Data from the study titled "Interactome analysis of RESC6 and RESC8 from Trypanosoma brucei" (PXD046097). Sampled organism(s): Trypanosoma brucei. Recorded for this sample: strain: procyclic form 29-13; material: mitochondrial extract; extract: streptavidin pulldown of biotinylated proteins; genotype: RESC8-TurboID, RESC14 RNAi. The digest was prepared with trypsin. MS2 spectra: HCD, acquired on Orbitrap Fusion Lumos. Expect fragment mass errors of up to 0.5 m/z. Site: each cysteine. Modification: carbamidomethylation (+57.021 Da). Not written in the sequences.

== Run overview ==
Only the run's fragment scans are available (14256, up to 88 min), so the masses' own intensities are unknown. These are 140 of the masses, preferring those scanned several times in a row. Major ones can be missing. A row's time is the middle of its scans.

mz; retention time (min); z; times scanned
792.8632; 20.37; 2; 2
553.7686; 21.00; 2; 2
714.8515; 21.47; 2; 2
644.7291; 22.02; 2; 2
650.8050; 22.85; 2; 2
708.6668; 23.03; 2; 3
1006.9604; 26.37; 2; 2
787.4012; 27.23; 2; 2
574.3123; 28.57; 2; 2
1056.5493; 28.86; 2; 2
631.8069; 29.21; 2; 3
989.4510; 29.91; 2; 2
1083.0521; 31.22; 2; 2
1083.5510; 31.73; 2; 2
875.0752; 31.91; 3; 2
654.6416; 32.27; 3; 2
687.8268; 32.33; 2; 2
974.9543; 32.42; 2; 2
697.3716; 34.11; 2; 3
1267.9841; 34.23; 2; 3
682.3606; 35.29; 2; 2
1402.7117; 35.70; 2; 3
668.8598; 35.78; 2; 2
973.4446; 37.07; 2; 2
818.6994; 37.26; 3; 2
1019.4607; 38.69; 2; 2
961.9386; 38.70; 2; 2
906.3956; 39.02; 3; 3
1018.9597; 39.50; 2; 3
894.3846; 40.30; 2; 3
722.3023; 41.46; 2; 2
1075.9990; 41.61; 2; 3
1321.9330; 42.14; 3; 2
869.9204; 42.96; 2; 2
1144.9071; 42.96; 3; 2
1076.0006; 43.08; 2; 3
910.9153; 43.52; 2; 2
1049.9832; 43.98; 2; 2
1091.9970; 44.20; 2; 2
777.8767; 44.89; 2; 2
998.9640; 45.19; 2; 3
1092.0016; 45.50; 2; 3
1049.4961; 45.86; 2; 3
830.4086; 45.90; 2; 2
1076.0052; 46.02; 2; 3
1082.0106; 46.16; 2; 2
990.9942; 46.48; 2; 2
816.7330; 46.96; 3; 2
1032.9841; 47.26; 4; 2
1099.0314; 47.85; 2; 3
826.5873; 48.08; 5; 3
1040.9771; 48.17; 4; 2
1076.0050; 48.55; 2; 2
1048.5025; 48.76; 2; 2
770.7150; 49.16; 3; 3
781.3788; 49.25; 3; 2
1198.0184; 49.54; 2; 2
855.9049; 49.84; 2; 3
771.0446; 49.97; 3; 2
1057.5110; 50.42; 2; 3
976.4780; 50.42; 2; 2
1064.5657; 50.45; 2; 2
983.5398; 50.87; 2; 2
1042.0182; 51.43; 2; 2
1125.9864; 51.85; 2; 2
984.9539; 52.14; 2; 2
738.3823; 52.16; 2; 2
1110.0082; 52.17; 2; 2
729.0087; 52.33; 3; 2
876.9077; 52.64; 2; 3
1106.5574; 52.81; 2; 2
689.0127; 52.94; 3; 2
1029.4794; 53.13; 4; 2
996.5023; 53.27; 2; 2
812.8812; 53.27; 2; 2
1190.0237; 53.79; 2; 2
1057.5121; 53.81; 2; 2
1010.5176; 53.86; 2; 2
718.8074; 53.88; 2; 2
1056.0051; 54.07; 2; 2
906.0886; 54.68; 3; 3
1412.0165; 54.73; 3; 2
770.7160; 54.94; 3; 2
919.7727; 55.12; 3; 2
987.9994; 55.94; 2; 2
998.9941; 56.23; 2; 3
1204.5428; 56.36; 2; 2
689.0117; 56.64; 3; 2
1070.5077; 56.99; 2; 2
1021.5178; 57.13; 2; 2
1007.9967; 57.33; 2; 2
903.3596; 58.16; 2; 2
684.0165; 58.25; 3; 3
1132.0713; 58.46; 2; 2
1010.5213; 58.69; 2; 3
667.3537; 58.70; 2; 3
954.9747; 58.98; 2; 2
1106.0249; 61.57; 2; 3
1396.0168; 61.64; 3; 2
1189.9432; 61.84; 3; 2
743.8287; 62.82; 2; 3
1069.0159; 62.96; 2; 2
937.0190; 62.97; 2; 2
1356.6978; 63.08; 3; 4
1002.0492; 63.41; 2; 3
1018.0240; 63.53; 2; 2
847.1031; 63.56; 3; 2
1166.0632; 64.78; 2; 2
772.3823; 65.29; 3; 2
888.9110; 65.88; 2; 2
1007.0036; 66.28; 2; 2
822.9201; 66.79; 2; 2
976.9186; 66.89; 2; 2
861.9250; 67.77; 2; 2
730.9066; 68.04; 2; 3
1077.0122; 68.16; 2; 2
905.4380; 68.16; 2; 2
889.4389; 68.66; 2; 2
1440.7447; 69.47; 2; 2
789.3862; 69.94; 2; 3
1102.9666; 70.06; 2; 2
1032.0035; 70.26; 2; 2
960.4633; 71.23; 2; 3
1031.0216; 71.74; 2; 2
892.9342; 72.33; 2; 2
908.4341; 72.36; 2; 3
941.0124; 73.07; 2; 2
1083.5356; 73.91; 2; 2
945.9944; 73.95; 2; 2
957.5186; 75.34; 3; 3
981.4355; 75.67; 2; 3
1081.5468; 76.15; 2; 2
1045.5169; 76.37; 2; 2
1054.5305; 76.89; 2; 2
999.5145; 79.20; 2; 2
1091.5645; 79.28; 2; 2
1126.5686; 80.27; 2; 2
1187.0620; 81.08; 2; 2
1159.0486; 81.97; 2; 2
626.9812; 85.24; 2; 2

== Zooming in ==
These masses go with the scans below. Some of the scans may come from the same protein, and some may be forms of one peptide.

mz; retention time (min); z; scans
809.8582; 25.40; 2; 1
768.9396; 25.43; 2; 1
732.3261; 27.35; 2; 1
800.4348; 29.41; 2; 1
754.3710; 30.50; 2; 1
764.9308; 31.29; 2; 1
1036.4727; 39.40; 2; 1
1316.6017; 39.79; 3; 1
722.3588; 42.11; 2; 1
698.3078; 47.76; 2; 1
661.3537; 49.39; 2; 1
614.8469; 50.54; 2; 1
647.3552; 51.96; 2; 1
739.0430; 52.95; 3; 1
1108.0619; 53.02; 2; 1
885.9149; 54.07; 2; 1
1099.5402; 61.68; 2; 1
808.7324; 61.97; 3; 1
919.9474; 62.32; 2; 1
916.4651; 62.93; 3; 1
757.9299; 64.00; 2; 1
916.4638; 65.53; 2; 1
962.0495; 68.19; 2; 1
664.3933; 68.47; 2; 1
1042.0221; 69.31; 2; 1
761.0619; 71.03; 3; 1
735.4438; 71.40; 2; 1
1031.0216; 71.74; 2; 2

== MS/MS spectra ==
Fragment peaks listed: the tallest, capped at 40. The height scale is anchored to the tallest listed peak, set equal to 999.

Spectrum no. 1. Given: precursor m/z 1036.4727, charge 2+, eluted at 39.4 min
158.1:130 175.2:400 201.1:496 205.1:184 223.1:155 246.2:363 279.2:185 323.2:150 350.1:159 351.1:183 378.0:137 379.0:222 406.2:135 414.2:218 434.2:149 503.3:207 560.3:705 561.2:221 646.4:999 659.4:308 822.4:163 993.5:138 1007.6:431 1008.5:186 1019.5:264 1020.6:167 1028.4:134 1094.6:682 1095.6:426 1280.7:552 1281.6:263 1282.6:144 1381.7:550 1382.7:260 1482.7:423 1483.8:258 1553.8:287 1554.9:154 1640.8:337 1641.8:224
Annotation: no ion series assigned
Best candidate: no peptide assigned

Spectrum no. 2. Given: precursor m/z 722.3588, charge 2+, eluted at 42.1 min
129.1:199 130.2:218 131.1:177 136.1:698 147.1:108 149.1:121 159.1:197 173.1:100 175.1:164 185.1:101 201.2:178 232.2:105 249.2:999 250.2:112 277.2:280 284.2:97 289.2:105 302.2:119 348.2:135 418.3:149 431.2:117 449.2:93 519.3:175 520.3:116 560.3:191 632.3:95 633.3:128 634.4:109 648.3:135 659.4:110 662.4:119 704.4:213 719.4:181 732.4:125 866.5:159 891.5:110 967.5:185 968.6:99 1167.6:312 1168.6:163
Annotation: 129.1 -> y1-H2O; 130.2 -> y1-NH3; 147.1 -> y1; 201.2 -> y2-NH3; 249.2 -> a2; 277.2 -> b2; 289.2 -> y3; 348.2 -> b3; 418.3 -> y4; 449.2 -> a4; 519.3 -> y5; 560.3 -> b5-H2O; 648.3 -> y6; 719.4 -> y7; 866.5 -> y8; 967.5 -> y9; 968.6 -> y9 isotope; 1167.6 -> y11; 1168.6 -> y11 isotope
Best candidate: YIAETFAETEAAK
How sure: firm, 99%
From: Isovaleryl-coA dehydrogenase, putative (Tb11.55.0026, Q387A0)

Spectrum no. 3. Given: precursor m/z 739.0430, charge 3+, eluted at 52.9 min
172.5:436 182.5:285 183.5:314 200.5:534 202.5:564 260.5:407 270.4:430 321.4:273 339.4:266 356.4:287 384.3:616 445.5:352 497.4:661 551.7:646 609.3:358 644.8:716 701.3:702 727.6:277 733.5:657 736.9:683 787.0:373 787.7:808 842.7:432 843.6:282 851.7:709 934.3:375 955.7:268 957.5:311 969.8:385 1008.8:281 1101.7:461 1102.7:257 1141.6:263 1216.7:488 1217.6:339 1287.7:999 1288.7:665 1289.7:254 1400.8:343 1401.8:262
Annotation: 260.5 -> y2; 445.5 -> y4; 551.7 -> y10^2; 644.8 -> y12^2; 701.3 -> y13^2; 727.6 -> y14-H2O^2 or b7-NH3; 787.0 -> y15^2; 851.7 -> y16^2; 934.3 -> b18-H2O^2; 969.8 -> b19-H2O^2; 1008.8 -> y19^2; 1101.7 -> y10; 1102.7 -> y10 isotope; 1216.7 -> y11; 1217.6 -> y11 isotope; 1287.7 -> y12; 1288.7 -> y12 isotope; 1400.8 -> y13; 1401.8 -> y13 isotope
Best candidate: QASNLETAIADAEQRGDNALK
How sure: good, 90%

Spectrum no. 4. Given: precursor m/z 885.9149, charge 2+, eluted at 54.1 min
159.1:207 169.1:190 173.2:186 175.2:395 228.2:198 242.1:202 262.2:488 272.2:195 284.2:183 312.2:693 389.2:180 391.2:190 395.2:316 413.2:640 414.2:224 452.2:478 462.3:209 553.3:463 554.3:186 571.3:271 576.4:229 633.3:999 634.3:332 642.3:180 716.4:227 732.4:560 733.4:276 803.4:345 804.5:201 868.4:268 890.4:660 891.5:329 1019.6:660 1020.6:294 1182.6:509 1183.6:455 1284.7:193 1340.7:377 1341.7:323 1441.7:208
Annotation: no ion series assigned
Best candidate: unknown

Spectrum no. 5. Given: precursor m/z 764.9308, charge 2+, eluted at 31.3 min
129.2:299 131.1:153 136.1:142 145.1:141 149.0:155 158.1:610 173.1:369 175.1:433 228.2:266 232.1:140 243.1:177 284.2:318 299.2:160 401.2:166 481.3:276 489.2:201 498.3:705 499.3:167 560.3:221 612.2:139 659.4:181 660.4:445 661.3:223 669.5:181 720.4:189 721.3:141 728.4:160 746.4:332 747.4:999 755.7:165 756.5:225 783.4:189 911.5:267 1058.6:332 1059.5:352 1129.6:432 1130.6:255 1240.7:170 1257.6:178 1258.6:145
Annotation: 158.1 -> y1-NH3; 175.1 -> y1; 401.2 -> y3; 755.7 -> parent-H2O^2; 783.4 -> b7-NH3 or y8-NH3; 1129.6 -> y11; 1130.6 -> y11 isotope
Best candidate: KRN(deam)EEAAASAVLIR
How sure: speculative, 30%
Next best: KRNEEAAASAVLIR with an M+1 precursor [speculative, 10%]
The extra dalton could be deamidation or an isotope peak.
From: Trichohyalin-plectin-homology domain-containing protein (Tb11.01.2800, Q383H7), if the peptide is right

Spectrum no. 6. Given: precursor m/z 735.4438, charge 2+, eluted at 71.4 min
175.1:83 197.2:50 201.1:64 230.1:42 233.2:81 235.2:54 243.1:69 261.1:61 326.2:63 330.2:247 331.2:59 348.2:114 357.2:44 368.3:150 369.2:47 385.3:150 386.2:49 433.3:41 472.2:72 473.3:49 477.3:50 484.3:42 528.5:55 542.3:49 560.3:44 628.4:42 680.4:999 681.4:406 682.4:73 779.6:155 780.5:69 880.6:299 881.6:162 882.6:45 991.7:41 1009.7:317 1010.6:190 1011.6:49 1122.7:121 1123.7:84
Annotation: 175.1 -> y1; 201.1 -> b2; 330.2 -> b3-H2O; 348.2 -> b3; 368.3 -> y3-NH3; 369.2 -> y3-NH3 isotope; 385.3 -> y3; 386.2 -> y3 isotope; 433.3 -> a4; 484.3 -> y4; 680.4 -> y6; 681.4 -> y6 isotope; 779.6 -> y7; 780.5 -> y7 isotope; 880.6 -> y8; 881.6 -> y8 isotope; 991.7 -> y9-H2O; 1009.7 -> y9; 1010.6 -> y9 isotope; 1122.7 -> y10; 1123.7 -> y10 isotope
Best candidate: LSFLETVPVVPLR
How sure: firm, 99%
From: Alternative oxidase, mitochondrial (AOX, Q26710)

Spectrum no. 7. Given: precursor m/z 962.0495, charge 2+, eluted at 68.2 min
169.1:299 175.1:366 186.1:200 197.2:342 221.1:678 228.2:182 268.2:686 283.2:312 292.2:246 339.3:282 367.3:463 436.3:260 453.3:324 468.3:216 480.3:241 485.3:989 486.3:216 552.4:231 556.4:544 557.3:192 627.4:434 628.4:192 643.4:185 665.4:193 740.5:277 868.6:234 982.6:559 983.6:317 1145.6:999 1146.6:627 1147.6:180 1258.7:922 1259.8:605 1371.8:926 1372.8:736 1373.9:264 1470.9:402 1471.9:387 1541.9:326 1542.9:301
Annotation: 169.1 -> b2-NH3; 175.1 -> y1; 186.1 -> b2; 283.2 -> b3; 436.3 -> b5-NH3; 453.3 -> b5; 468.3 -> y4-NH3; 485.3 -> y4; 486.3 -> y4 isotope; 552.4 -> b6; 556.4 -> y5; 557.3 -> y5 isotope; 627.4 -> y6; 628.4 -> y6 isotope; 665.4 -> b7; 740.5 -> y7; 868.6 -> y8; 982.6 -> y9; 983.6 -> y9 isotope; 1145.6 -> y10; 1146.6 -> y10 isotope; 1258.7 -> y11; 1259.8 -> y11 isotope; 1371.8 -> y12; 1372.8 -> y12 isotope; 1470.9 -> y13; 1471.9 -> y13 isotope; 1541.9 -> y14; 1542.9 -> y14 isotope
Best candidate: NAPVAVLLYNQLAAPNVR
How sure: firm, 99%
From: Uncharacterized protein (25N14.160, Q586K1)

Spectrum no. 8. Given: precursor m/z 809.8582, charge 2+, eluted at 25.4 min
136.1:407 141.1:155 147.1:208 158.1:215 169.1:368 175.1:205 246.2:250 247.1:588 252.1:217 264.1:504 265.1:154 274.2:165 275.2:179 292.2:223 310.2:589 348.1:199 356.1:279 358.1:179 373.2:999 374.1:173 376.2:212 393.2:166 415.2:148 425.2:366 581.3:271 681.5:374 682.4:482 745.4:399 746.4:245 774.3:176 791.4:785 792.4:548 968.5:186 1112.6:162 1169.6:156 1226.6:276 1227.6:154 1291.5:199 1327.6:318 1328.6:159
Annotation: 136.1 -> immonium Y; 147.1 -> y1; 264.1 -> a2; 274.2 -> b2-H2O; 275.2 -> b2-NH3; 292.2 -> b2; 310.2 -> y2; 376.2 -> b3-NH3; 393.2 -> b3; 425.2 -> y3; 581.3 -> y5; 682.4 -> y6; 968.5 -> y9; 1112.6 -> y11; 1169.6 -> y12; 1226.6 -> y13; 1227.6 -> y13 isotope; 1291.5 -> b14-H2O; 1327.6 -> y14; 1328.6 -> y14 isotope
Best candidate: QYTGGGSGNDTGVDYK
How sure: firm, 99%
From: Uncharacterized protein (25N14.160, Q586K1)

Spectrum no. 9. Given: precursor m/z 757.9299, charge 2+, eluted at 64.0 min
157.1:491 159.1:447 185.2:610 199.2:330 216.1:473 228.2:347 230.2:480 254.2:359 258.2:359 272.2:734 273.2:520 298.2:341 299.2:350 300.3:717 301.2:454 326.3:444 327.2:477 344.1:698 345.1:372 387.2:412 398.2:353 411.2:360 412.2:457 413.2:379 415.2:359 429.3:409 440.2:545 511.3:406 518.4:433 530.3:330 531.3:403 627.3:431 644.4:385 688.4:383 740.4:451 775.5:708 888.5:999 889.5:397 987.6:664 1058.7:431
Annotation: 157.1 -> a2; 185.2 -> b2; 254.2 -> b3-H2O; 272.2 -> b3; 440.2 -> b5-NH3; 511.3 -> b6-NH3; 518.4 -> y4; 627.3 -> b7; 688.4 -> y6; 775.5 -> y7; 888.5 -> y8; 889.5 -> y8 isotope; 987.6 -> y9; 1058.7 -> y10
Best candidate: LASANAVLSGLLEEK
How sure: firm, 99%
From: Uncharacterized protein (Tb11.01.1960, Q383Q9)

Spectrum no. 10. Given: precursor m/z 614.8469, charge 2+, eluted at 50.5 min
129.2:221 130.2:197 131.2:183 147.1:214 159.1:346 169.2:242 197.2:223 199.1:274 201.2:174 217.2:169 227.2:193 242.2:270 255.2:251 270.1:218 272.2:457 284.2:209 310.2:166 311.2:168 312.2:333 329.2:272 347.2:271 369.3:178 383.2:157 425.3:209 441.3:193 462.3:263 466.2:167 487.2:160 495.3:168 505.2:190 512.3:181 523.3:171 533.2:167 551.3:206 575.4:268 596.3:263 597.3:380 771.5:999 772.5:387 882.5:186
Annotation: 129.2 -> y1-H2O; 147.1 -> y1; 199.1 -> b2-H2O; 217.2 -> b2; 242.2 -> y2-H2O; 312.2 -> b3-H2O; 347.2 -> y3; 441.3 -> b4-NH3 or y8-H2O^2; 462.3 -> y4; 575.4 -> y5; 771.5 -> y7; 772.5 -> y7 isotope; 882.5 -> b8
Best candidate: ESLQPVIDSLK
How sure: firm, 99%
From: oxoglutarate dehydrogenase (succinyl-transferring) (Tb11.01.1740, Q383T1)

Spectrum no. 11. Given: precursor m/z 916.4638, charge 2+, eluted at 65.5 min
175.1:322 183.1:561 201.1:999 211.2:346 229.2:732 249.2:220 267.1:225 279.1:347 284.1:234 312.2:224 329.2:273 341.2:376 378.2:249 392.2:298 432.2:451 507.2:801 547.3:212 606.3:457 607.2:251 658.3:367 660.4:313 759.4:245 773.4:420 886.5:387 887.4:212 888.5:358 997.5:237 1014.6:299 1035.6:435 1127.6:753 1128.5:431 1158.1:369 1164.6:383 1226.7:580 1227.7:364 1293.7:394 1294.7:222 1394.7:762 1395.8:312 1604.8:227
Annotation: 201.1 -> a2; 211.2 -> b2-H2O; 229.2 -> b2; 267.1 -> y2-NH3; 284.1 -> y2; 341.2 -> y3; 392.2 -> b3; 507.2 -> b4; 606.3 -> b5; 658.3 -> y6; 773.4 -> y7; 886.5 -> y8; 887.4 -> y8 isotope; 997.5 -> y9-NH3; 1014.6 -> y9; 1127.6 -> y10; 1128.5 -> y10 isotope; 1226.7 -> y11; 1227.7 -> y11 isotope
Best candidate: DLYDVVLQLDSTEGHK
How sure: firm, 99%
From: Mitochondrial intermediate peptidase, putative (Tb10.6k15.0490, Q389Z4)

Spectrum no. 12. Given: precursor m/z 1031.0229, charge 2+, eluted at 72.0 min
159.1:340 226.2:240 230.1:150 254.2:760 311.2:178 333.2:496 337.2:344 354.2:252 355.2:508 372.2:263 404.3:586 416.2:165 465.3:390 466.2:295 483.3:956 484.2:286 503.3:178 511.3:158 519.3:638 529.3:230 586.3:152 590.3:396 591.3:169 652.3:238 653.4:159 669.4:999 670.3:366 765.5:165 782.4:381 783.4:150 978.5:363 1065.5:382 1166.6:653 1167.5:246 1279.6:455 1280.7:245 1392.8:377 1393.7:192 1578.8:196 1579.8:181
Annotation: no ion series assigned
Best candidate: not identified

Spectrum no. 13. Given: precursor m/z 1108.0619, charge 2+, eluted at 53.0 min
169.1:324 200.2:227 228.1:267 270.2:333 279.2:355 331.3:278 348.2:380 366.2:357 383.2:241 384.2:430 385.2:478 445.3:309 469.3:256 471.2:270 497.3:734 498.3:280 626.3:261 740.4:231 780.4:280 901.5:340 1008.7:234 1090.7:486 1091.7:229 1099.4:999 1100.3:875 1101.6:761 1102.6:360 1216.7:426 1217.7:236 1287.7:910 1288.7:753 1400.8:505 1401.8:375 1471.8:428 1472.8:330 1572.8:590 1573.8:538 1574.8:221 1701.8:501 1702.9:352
Same neutral mass as scan 3, in a different charge state and at about the same time. The peaks in common include scan 3's y4, y10, y11, y12, y13 and y19^2.
Annotation: 200.2 -> b2; 270.2 -> b3-NH3; 331.3 -> y3; 383.2 -> b4-H2O; 384.2 -> b4-NH3; 445.3 -> y4; 497.3 -> b5-NH3; 498.3 -> b5-NH3 isotope; 626.3 -> b6-NH3; 901.5 -> y8; 1008.7 -> y19^2; 1099.4 -> parent-H2O^2; 1101.6 -> y10; 1102.6 -> y10 isotope; 1216.7 -> y11; 1217.7 -> y11 isotope; 1287.7 -> y12; 1288.7 -> y12 isotope; 1400.8 -> y13; 1401.8 -> y13 isotope; 1471.8 -> y14; 1472.8 -> y14 isotope; 1572.8 -> y15; 1573.8 -> y15 isotope; 1701.8 -> y16; 1702.9 -> y16 isotope
Best candidate: QASNLETAIADAEQRGDNALK
How sure: firm, 99%

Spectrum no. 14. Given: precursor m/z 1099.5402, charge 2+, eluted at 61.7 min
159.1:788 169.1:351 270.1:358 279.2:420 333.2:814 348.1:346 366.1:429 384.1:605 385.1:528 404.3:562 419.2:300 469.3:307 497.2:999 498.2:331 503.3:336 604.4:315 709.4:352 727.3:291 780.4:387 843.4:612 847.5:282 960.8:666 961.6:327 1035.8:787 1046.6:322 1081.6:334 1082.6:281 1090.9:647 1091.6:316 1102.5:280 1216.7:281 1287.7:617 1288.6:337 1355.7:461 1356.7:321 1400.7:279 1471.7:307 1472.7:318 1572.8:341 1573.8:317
Compared with scan 3, the neutral mass is about 17.04 Da lighter. Shared peaks include that scan's y11, y12 and y13.
Annotation: 270.1 -> b3; 366.1 -> b4-H2O; 384.1 -> b4; 469.3 -> a5; 497.2 -> b5; 498.2 -> b5 isotope; 709.4 -> b7-H2O; 727.3 -> b7; 780.4 -> b8-H2O; 1090.9 -> parent-H2O^2; 1216.7 -> y11; 1287.7 -> y12; 1288.6 -> y12 isotope; 1400.7 -> y13; 1471.7 -> y14; 1472.7 -> y14 isotope; 1572.8 -> y15; 1573.8 -> y15 isotope
Best candidate: (pyro)-QASNLETAIADAEQRGDNALK
How sure: good, 90%

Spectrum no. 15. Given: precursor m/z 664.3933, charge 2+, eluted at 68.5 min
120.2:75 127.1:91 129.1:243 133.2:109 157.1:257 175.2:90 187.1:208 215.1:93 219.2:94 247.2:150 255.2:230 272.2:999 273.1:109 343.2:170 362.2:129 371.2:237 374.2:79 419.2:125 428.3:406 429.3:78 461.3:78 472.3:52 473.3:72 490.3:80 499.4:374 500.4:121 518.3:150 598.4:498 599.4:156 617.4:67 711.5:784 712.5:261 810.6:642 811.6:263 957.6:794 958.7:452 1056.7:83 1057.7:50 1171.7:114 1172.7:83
Annotation: 120.2 -> immonium F; 129.1 -> a2; 157.1 -> b2; 175.2 -> y1; 255.2 -> y2-NH3 or b3-NH3; 272.2 -> y2 or b3; 343.2 -> a4; 371.2 -> y3 or b4; 428.3 -> y4; 429.3 -> y4 isotope; 490.3 -> a5; 499.4 -> y5; 518.3 -> b5; 598.4 -> y6; 617.4 -> b6; 711.5 -> y7; 810.6 -> y8; 957.6 -> y9; 958.7 -> y9 isotope; 1056.7 -> y10 or b11; 1171.7 -> y11; 1172.7 -> y11 isotope
Best candidate: GVDVFVIVAGVPR
How sure: firm, 99%
From: malate dehydrogenase (Tb10.61.0980, Q387X2)

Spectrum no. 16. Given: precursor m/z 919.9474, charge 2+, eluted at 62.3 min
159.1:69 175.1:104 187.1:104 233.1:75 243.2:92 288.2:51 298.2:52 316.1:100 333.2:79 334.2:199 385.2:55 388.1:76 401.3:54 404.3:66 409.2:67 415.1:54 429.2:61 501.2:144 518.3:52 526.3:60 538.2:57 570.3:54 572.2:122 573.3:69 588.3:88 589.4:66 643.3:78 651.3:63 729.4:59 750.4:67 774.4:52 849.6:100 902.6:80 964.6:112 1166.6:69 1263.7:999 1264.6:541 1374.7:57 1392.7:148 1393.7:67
Annotation: 159.1 -> a2; 175.1 -> y1; 187.1 -> b2; 316.1 -> b3-H2O; 334.2 -> b3; 409.2 -> y3; 429.2 -> b4-H2O; 538.2 -> y4; 651.3 -> y5; 750.4 -> y6; 849.6 -> y7; 964.6 -> y8; 1166.6 -> y10; 1263.7 -> y11; 1264.6 -> y11 isotope; 1374.7 -> y12-H2O; 1392.7 -> y12; 1393.7 -> y12 isotope
Best candidate: EGFLEPSDDVVLEYAR
How sure: firm, 99%
From: Methyltransferase type 11 domain-containing protein (Tb09.211.4740, Q38D36)

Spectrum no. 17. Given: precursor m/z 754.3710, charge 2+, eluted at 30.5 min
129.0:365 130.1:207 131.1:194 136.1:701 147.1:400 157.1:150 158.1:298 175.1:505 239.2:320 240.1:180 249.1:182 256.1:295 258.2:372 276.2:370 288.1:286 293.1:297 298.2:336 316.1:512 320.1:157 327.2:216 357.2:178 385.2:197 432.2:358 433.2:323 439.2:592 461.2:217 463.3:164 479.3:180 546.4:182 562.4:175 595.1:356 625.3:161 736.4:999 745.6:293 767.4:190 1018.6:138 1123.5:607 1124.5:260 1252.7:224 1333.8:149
Annotation: 136.1 -> immonium Y; 157.1 -> y1-H2O; 158.1 -> y1-NH3; 175.1 -> y1; 239.2 -> b2-NH3; 256.1 -> b2; 357.2 -> a3; 385.2 -> b3; 562.4 -> y9^2; 625.3 -> b5-NH3; 745.6 -> parent-H2O^2; 767.4 -> y6; 1018.6 -> b8; 1123.5 -> y9; 1124.5 -> y9 isotope; 1252.7 -> y10; 1333.8 -> b11
Best candidate: VREPCVYNVSER
How sure: firm, 99%
From: TRUD domain-containing protein (Tb11.02.3800, Q385G9)

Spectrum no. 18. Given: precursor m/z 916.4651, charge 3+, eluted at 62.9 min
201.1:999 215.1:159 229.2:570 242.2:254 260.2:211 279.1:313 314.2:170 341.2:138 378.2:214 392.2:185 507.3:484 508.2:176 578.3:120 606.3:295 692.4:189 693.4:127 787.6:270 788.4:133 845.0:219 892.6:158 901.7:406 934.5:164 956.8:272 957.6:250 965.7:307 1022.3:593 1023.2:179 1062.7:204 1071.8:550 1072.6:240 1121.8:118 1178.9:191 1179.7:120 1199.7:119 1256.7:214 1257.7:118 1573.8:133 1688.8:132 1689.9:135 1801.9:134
Compared with scan 11, the neutral mass is about 915.46 Da heavier. The peaks in common include that scan's b2, b3, b4 and b5. Moved by the same mass: scan 11's y2 to 1199.7 (y10 here), y3 to 1256.7 (y11 here), y6 to 1573.8 (y14 here), y7 to 1688.8 (y15 here), y8 to 1801.9 (y16 here).
Annotation: 201.1 -> a2; 229.2 -> b2; 242.2 -> y2-H2O; 260.2 -> y2; 392.2 -> b3; 507.3 -> b4; 508.2 -> b4 isotope; 578.3 -> a5; 606.3 -> b5; 692.4 -> y6; 787.6 -> y14^2 or y7-H2O; 845.0 -> y15^2; 892.6 -> y16-H2O^2; 901.7 -> y16^2; 934.5 -> y8; 965.7 -> y17^2; 1022.3 -> y18^2; 1062.7 -> y9; 1071.8 -> y19^2; 1178.9 -> y21^2; 1199.7 -> y10; 1256.7 -> y11; 1257.7 -> y11 isotope; 1573.8 -> y14; 1688.8 -> y15; 1689.9 -> y15 isotope; 1801.9 -> y16
Best candidate: DLYDVVLQLDSTEGHKELSSEEIK
How sure: firm, 99%
From: Mitochondrial intermediate peptidase, putative (Tb10.6k15.0490, Q389Z4)

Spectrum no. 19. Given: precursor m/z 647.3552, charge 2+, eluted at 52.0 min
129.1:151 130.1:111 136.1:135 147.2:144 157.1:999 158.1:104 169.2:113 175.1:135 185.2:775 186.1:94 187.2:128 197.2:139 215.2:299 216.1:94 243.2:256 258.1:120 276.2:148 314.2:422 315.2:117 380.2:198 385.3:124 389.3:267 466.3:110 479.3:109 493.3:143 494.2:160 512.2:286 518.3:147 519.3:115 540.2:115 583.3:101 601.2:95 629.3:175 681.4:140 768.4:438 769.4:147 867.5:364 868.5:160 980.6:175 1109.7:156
Annotation: 129.1 -> y1-H2O; 136.1 -> immonium Y; 147.2 -> y1; 157.1 -> a2; 185.2 -> b2; 258.1 -> y2-H2O; 276.2 -> y2; 314.2 -> b3; 389.3 -> y3; 518.3 -> y4; 681.4 -> y5; 768.4 -> y6; 769.4 -> y6 isotope; 867.5 -> y7; 868.5 -> y7 isotope; 980.6 -> y8; 1109.7 -> y9
Best candidate: ALEIVSYELEK
How sure: firm, 99%
From: Uncharacterized protein (Tb11.55.0016, Q386Z1)

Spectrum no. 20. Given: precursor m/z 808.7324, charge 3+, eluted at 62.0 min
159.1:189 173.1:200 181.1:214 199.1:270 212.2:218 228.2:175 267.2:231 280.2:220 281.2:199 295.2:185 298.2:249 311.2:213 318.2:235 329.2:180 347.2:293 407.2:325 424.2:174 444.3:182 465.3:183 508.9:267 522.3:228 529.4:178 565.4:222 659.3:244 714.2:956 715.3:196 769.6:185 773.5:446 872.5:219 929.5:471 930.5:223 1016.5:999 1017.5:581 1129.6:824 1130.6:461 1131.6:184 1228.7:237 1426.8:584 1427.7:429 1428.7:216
Annotation: 173.1 -> a2; 407.2 -> y3; 444.3 -> y12^3; 465.3 -> y8^2; 508.9 -> y9^2; 522.3 -> y4; 565.4 -> y10^2; 659.3 -> y5; 714.2 -> y13^2; 769.6 -> y14-H2O^2; 773.5 -> y6; 872.5 -> y7; 929.5 -> y8; 930.5 -> y8 isotope; 1016.5 -> y9; 1017.5 -> y9 isotope; 1129.6 -> y10; 1130.6 -> y10 isotope; 1228.7 -> y11; 1426.8 -> y13; 1427.7 -> y13 isotope
Best candidate: LSGPGYFFEPTVLSGVNHDTMR
How sure: good, 90%
From: Aldehyde dehydrogenase, putative (Tb10.70.0630, Q38AY7)

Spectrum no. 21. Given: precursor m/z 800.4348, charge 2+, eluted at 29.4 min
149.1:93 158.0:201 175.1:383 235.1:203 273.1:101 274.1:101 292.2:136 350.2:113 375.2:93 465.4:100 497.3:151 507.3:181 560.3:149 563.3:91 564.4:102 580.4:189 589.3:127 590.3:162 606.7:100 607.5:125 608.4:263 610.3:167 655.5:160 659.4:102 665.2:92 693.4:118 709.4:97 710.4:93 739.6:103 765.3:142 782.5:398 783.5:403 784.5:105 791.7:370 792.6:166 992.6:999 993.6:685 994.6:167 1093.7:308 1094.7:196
Annotation: 158.0 -> y1-NH3; 175.1 -> y1; 273.1 -> b3; 497.3 -> y4; 507.3 -> b5; 580.4 -> a6; 590.3 -> b6-H2O; 608.4 -> b6; 610.3 -> y5; 709.4 -> y6; 791.7 -> parent-H2O^2; 992.6 -> y8; 993.6 -> y8 isotope; 1093.7 -> y9; 1094.7 -> y9 isotope
Best candidate: SQGPHTPWVLGHKR
How sure: firm, 99%
From: 60S ribosomal protein L34, putative (Tb11.01.1480, Q383V6)

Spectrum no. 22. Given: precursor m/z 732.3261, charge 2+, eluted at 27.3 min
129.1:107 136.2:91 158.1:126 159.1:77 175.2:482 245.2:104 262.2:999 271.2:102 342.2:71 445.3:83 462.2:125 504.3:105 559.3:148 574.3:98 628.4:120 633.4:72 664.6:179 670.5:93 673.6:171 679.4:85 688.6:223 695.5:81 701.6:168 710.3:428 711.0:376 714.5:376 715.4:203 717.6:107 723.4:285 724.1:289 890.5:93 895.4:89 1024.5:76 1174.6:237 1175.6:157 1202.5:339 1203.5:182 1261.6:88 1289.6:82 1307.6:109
Annotation: no ion series assigned
Best candidate: unassigned

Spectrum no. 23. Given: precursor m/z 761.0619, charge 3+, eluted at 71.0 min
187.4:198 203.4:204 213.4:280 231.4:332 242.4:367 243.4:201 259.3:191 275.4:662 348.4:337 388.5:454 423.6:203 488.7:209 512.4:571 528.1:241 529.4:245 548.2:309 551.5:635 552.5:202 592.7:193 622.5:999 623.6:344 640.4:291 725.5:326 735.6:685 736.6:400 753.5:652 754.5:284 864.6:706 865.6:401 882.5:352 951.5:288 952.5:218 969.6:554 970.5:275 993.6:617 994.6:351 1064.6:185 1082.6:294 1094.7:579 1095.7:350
Annotation: no ion series assigned
Best candidate: unassigned

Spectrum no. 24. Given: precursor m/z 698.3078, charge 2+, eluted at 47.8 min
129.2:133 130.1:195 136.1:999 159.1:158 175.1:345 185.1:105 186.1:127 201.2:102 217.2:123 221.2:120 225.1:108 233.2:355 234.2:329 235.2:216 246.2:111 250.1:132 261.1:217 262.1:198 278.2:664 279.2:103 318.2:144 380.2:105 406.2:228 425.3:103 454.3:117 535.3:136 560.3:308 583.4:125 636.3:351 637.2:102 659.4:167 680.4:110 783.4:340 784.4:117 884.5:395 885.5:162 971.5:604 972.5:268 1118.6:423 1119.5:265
Annotation: 175.1 -> y1; 250.1 -> a2; 261.1 -> b2-NH3; 278.2 -> b2; 318.2 -> y2-NH3; 406.2 -> y3; 425.3 -> b3; 535.3 -> y4; 636.3 -> y5; 637.2 -> y5 isotope; 783.4 -> y6; 784.4 -> y6 isotope; 884.5 -> y7; 885.5 -> y7 isotope; 971.5 -> y8; 1118.6 -> y9; 1119.5 -> y9 isotope
Best candidate: YNFSTFTEACR
How sure: firm, 99%
From: Uncharacterized protein (25N14.160, Q586K1)

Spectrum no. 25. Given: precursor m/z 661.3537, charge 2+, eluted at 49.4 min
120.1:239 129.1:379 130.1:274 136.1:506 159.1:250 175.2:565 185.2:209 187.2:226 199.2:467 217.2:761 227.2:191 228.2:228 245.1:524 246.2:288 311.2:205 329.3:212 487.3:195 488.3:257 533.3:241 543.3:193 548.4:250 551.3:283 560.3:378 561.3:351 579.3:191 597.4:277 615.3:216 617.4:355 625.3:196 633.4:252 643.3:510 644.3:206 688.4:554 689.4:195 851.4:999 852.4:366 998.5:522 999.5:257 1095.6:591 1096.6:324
Annotation: 120.1 -> immonium F; 136.1 -> immonium Y; 175.2 -> y1; 199.2 -> a2; 227.2 -> b2; 488.3 -> y4; 548.4 -> y9^2; 617.4 -> y5; 688.4 -> y6; 689.4 -> y6 isotope; 851.4 -> y7; 852.4 -> y7 isotope; 998.5 -> y8; 999.5 -> y8 isotope; 1095.6 -> y9; 1096.6 -> y9 isotope
Best candidate: LLPFYAEQQGR
How sure: firm, 99%
From: Uncharacterized protein (25N14.160, Q586K1)

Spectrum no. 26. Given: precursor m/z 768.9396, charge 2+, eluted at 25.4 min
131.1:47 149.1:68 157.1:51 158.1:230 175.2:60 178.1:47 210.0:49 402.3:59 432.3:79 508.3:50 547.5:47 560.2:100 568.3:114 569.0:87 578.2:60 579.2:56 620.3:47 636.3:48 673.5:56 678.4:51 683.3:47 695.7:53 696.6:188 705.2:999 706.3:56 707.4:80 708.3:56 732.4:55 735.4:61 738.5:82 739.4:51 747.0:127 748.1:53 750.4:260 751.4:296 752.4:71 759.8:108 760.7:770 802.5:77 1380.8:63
Annotation: 402.3 -> y4; 508.3 -> b4; 568.3 -> b9^2; 636.3 -> b5; 705.2 -> y6; 706.3 -> y6 isotope; 707.4 -> a6; 735.4 -> b6; 759.8 -> parent-H2O^2; 802.5 -> y7; 1380.8 -> y12
Best candidate: RYTSKVPFRPTGK
How sure: firm, 99%
From: 40S ribosomal protein S26 (Tb11.01.0355, Q384J9)

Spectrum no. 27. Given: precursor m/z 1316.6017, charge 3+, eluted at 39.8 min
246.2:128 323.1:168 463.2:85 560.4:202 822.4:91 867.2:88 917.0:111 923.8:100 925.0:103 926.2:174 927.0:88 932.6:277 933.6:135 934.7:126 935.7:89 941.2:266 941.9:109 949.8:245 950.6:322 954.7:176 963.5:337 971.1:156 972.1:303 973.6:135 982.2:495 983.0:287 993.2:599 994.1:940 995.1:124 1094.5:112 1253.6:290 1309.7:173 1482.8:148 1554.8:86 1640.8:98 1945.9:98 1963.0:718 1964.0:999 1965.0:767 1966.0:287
Annotation: no ion series assigned
Best candidate: no reliable match

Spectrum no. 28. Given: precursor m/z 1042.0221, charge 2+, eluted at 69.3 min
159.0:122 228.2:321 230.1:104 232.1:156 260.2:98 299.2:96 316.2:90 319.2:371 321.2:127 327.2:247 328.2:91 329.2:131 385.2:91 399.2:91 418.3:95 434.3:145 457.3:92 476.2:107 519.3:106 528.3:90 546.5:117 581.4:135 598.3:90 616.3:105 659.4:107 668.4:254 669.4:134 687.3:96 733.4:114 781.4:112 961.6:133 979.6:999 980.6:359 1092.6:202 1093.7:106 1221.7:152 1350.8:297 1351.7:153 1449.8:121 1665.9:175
Annotation: 159.0 -> b2; 319.2 -> b3; 321.2 -> y3; 418.3 -> b4; 434.3 -> y4; 519.3 -> b5; 581.4 -> y5; 616.3 -> b6-H2O; 668.4 -> y6; 669.4 -> y6 isotope; 733.4 -> b7; 781.4 -> y7; 961.6 -> y9-H2O; 979.6 -> y9; 980.6 -> y9 isotope; 1092.6 -> y10; 1093.7 -> y10 isotope; 1221.7 -> y11; 1350.8 -> y12; 1351.7 -> y12 isotope; 1449.8 -> y13; 1665.9 -> y15
Best candidate: SACVTDVEEIPTLSFLSSK
How sure: firm, 99%
From: Mitochondrial intermediate peptidase, putative (Tb10.6k15.0490, Q389Z4)

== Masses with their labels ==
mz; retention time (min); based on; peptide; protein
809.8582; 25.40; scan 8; QYTGGGSGNDTGVDYK; 25N14.160
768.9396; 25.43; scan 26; RYTSKVPFRPTGK; 40S ribosomal protein S26 (Q384J9)
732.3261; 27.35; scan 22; unknown; -
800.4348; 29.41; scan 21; SQGPHTPWVLGHKR; 60S ribosomal protein L34, putative (Q383V6)
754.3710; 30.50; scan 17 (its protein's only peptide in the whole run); VREPCVYNVSER; TRUD domain-containing protein (Q385G9) (rests on one peptide)
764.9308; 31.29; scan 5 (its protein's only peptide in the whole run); KRN(deam)EEAAASAVLIR (only a guess); Trichohyalin-plectin-homology domain-containing protein (Q383H7), if the peptide is right (rests on one peptide)
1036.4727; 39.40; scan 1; unknown; -
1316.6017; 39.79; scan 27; unknown; -
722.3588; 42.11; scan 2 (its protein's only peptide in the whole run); YIAETFAETEAAK; Isovaleryl-coA dehydrogenase, putative (Q387A0) (rests on one peptide)
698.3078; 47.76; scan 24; YNFSTFTEACR; 25N14.160
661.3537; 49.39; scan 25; LLPFYAEQQGR; 25N14.160
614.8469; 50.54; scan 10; ESLQPVIDSLK; oxoglutarate dehydrogenase (succinyl-transferring) (Q383T1)
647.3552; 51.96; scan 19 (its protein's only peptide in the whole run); ALEIVSYELEK; Uncharacterized protein (Q386Z1) (rests on one peptide)
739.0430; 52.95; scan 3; QASNLETAIADAEQRGDNALK; -
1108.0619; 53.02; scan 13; QASNLETAIADAEQRGDNALK; -
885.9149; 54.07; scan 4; unknown; -
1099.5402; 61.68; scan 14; (pyro)-QASNLETAIADAEQRGDNALK; -
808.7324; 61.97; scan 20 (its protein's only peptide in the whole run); LSGPGYFFEPTVLSGVNHDTMR; Aldehyde dehydrogenase, putative (Q38AY7) (rests on one peptide)
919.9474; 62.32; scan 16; EGFLEPSDDVVLEYAR; Methyltransferase type 11 domain-containing protein (Q38D36)
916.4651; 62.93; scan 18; DLYDVVLQLDSTEGHKELSSEEIK; Mitochondrial intermediate peptidase, putative (Q389Z4)
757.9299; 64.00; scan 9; LASANAVLSGLLEEK; Uncharacterized protein (Q383Q9)
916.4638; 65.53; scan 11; DLYDVVLQLDSTEGHK; Mitochondrial intermediate peptidase, putative (Q389Z4)
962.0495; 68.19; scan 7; NAPVAVLLYNQLAAPNVR; 25N14.160
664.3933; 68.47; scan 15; GVDVFVIVAGVPR; malate dehydrogenase (Q387X2)
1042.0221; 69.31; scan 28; SACVTDVEEIPTLSFLSSK; Mitochondrial intermediate peptidase, putative (Q389Z4)
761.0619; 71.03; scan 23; unknown; -
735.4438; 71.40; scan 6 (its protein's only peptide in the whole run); LSFLETVPVVPLR; AOX (rests on one peptide)
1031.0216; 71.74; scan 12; unknown; -

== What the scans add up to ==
- Scans 7, 8, 24 and 25: 4 peptides of Uncharacterized protein (25N14.160, Q586K1). These scans cover residues 160-170, 332-342, 345-360 and 560-577 of its 1039 residues.
- Scans 11, 18 and 28: 3 peptides of Mitochondrial intermediate peptidase, putative (Tb10.6k15.0490, Q389Z4). These scans cover residues 44-62 and 145-168 of its 675 residues.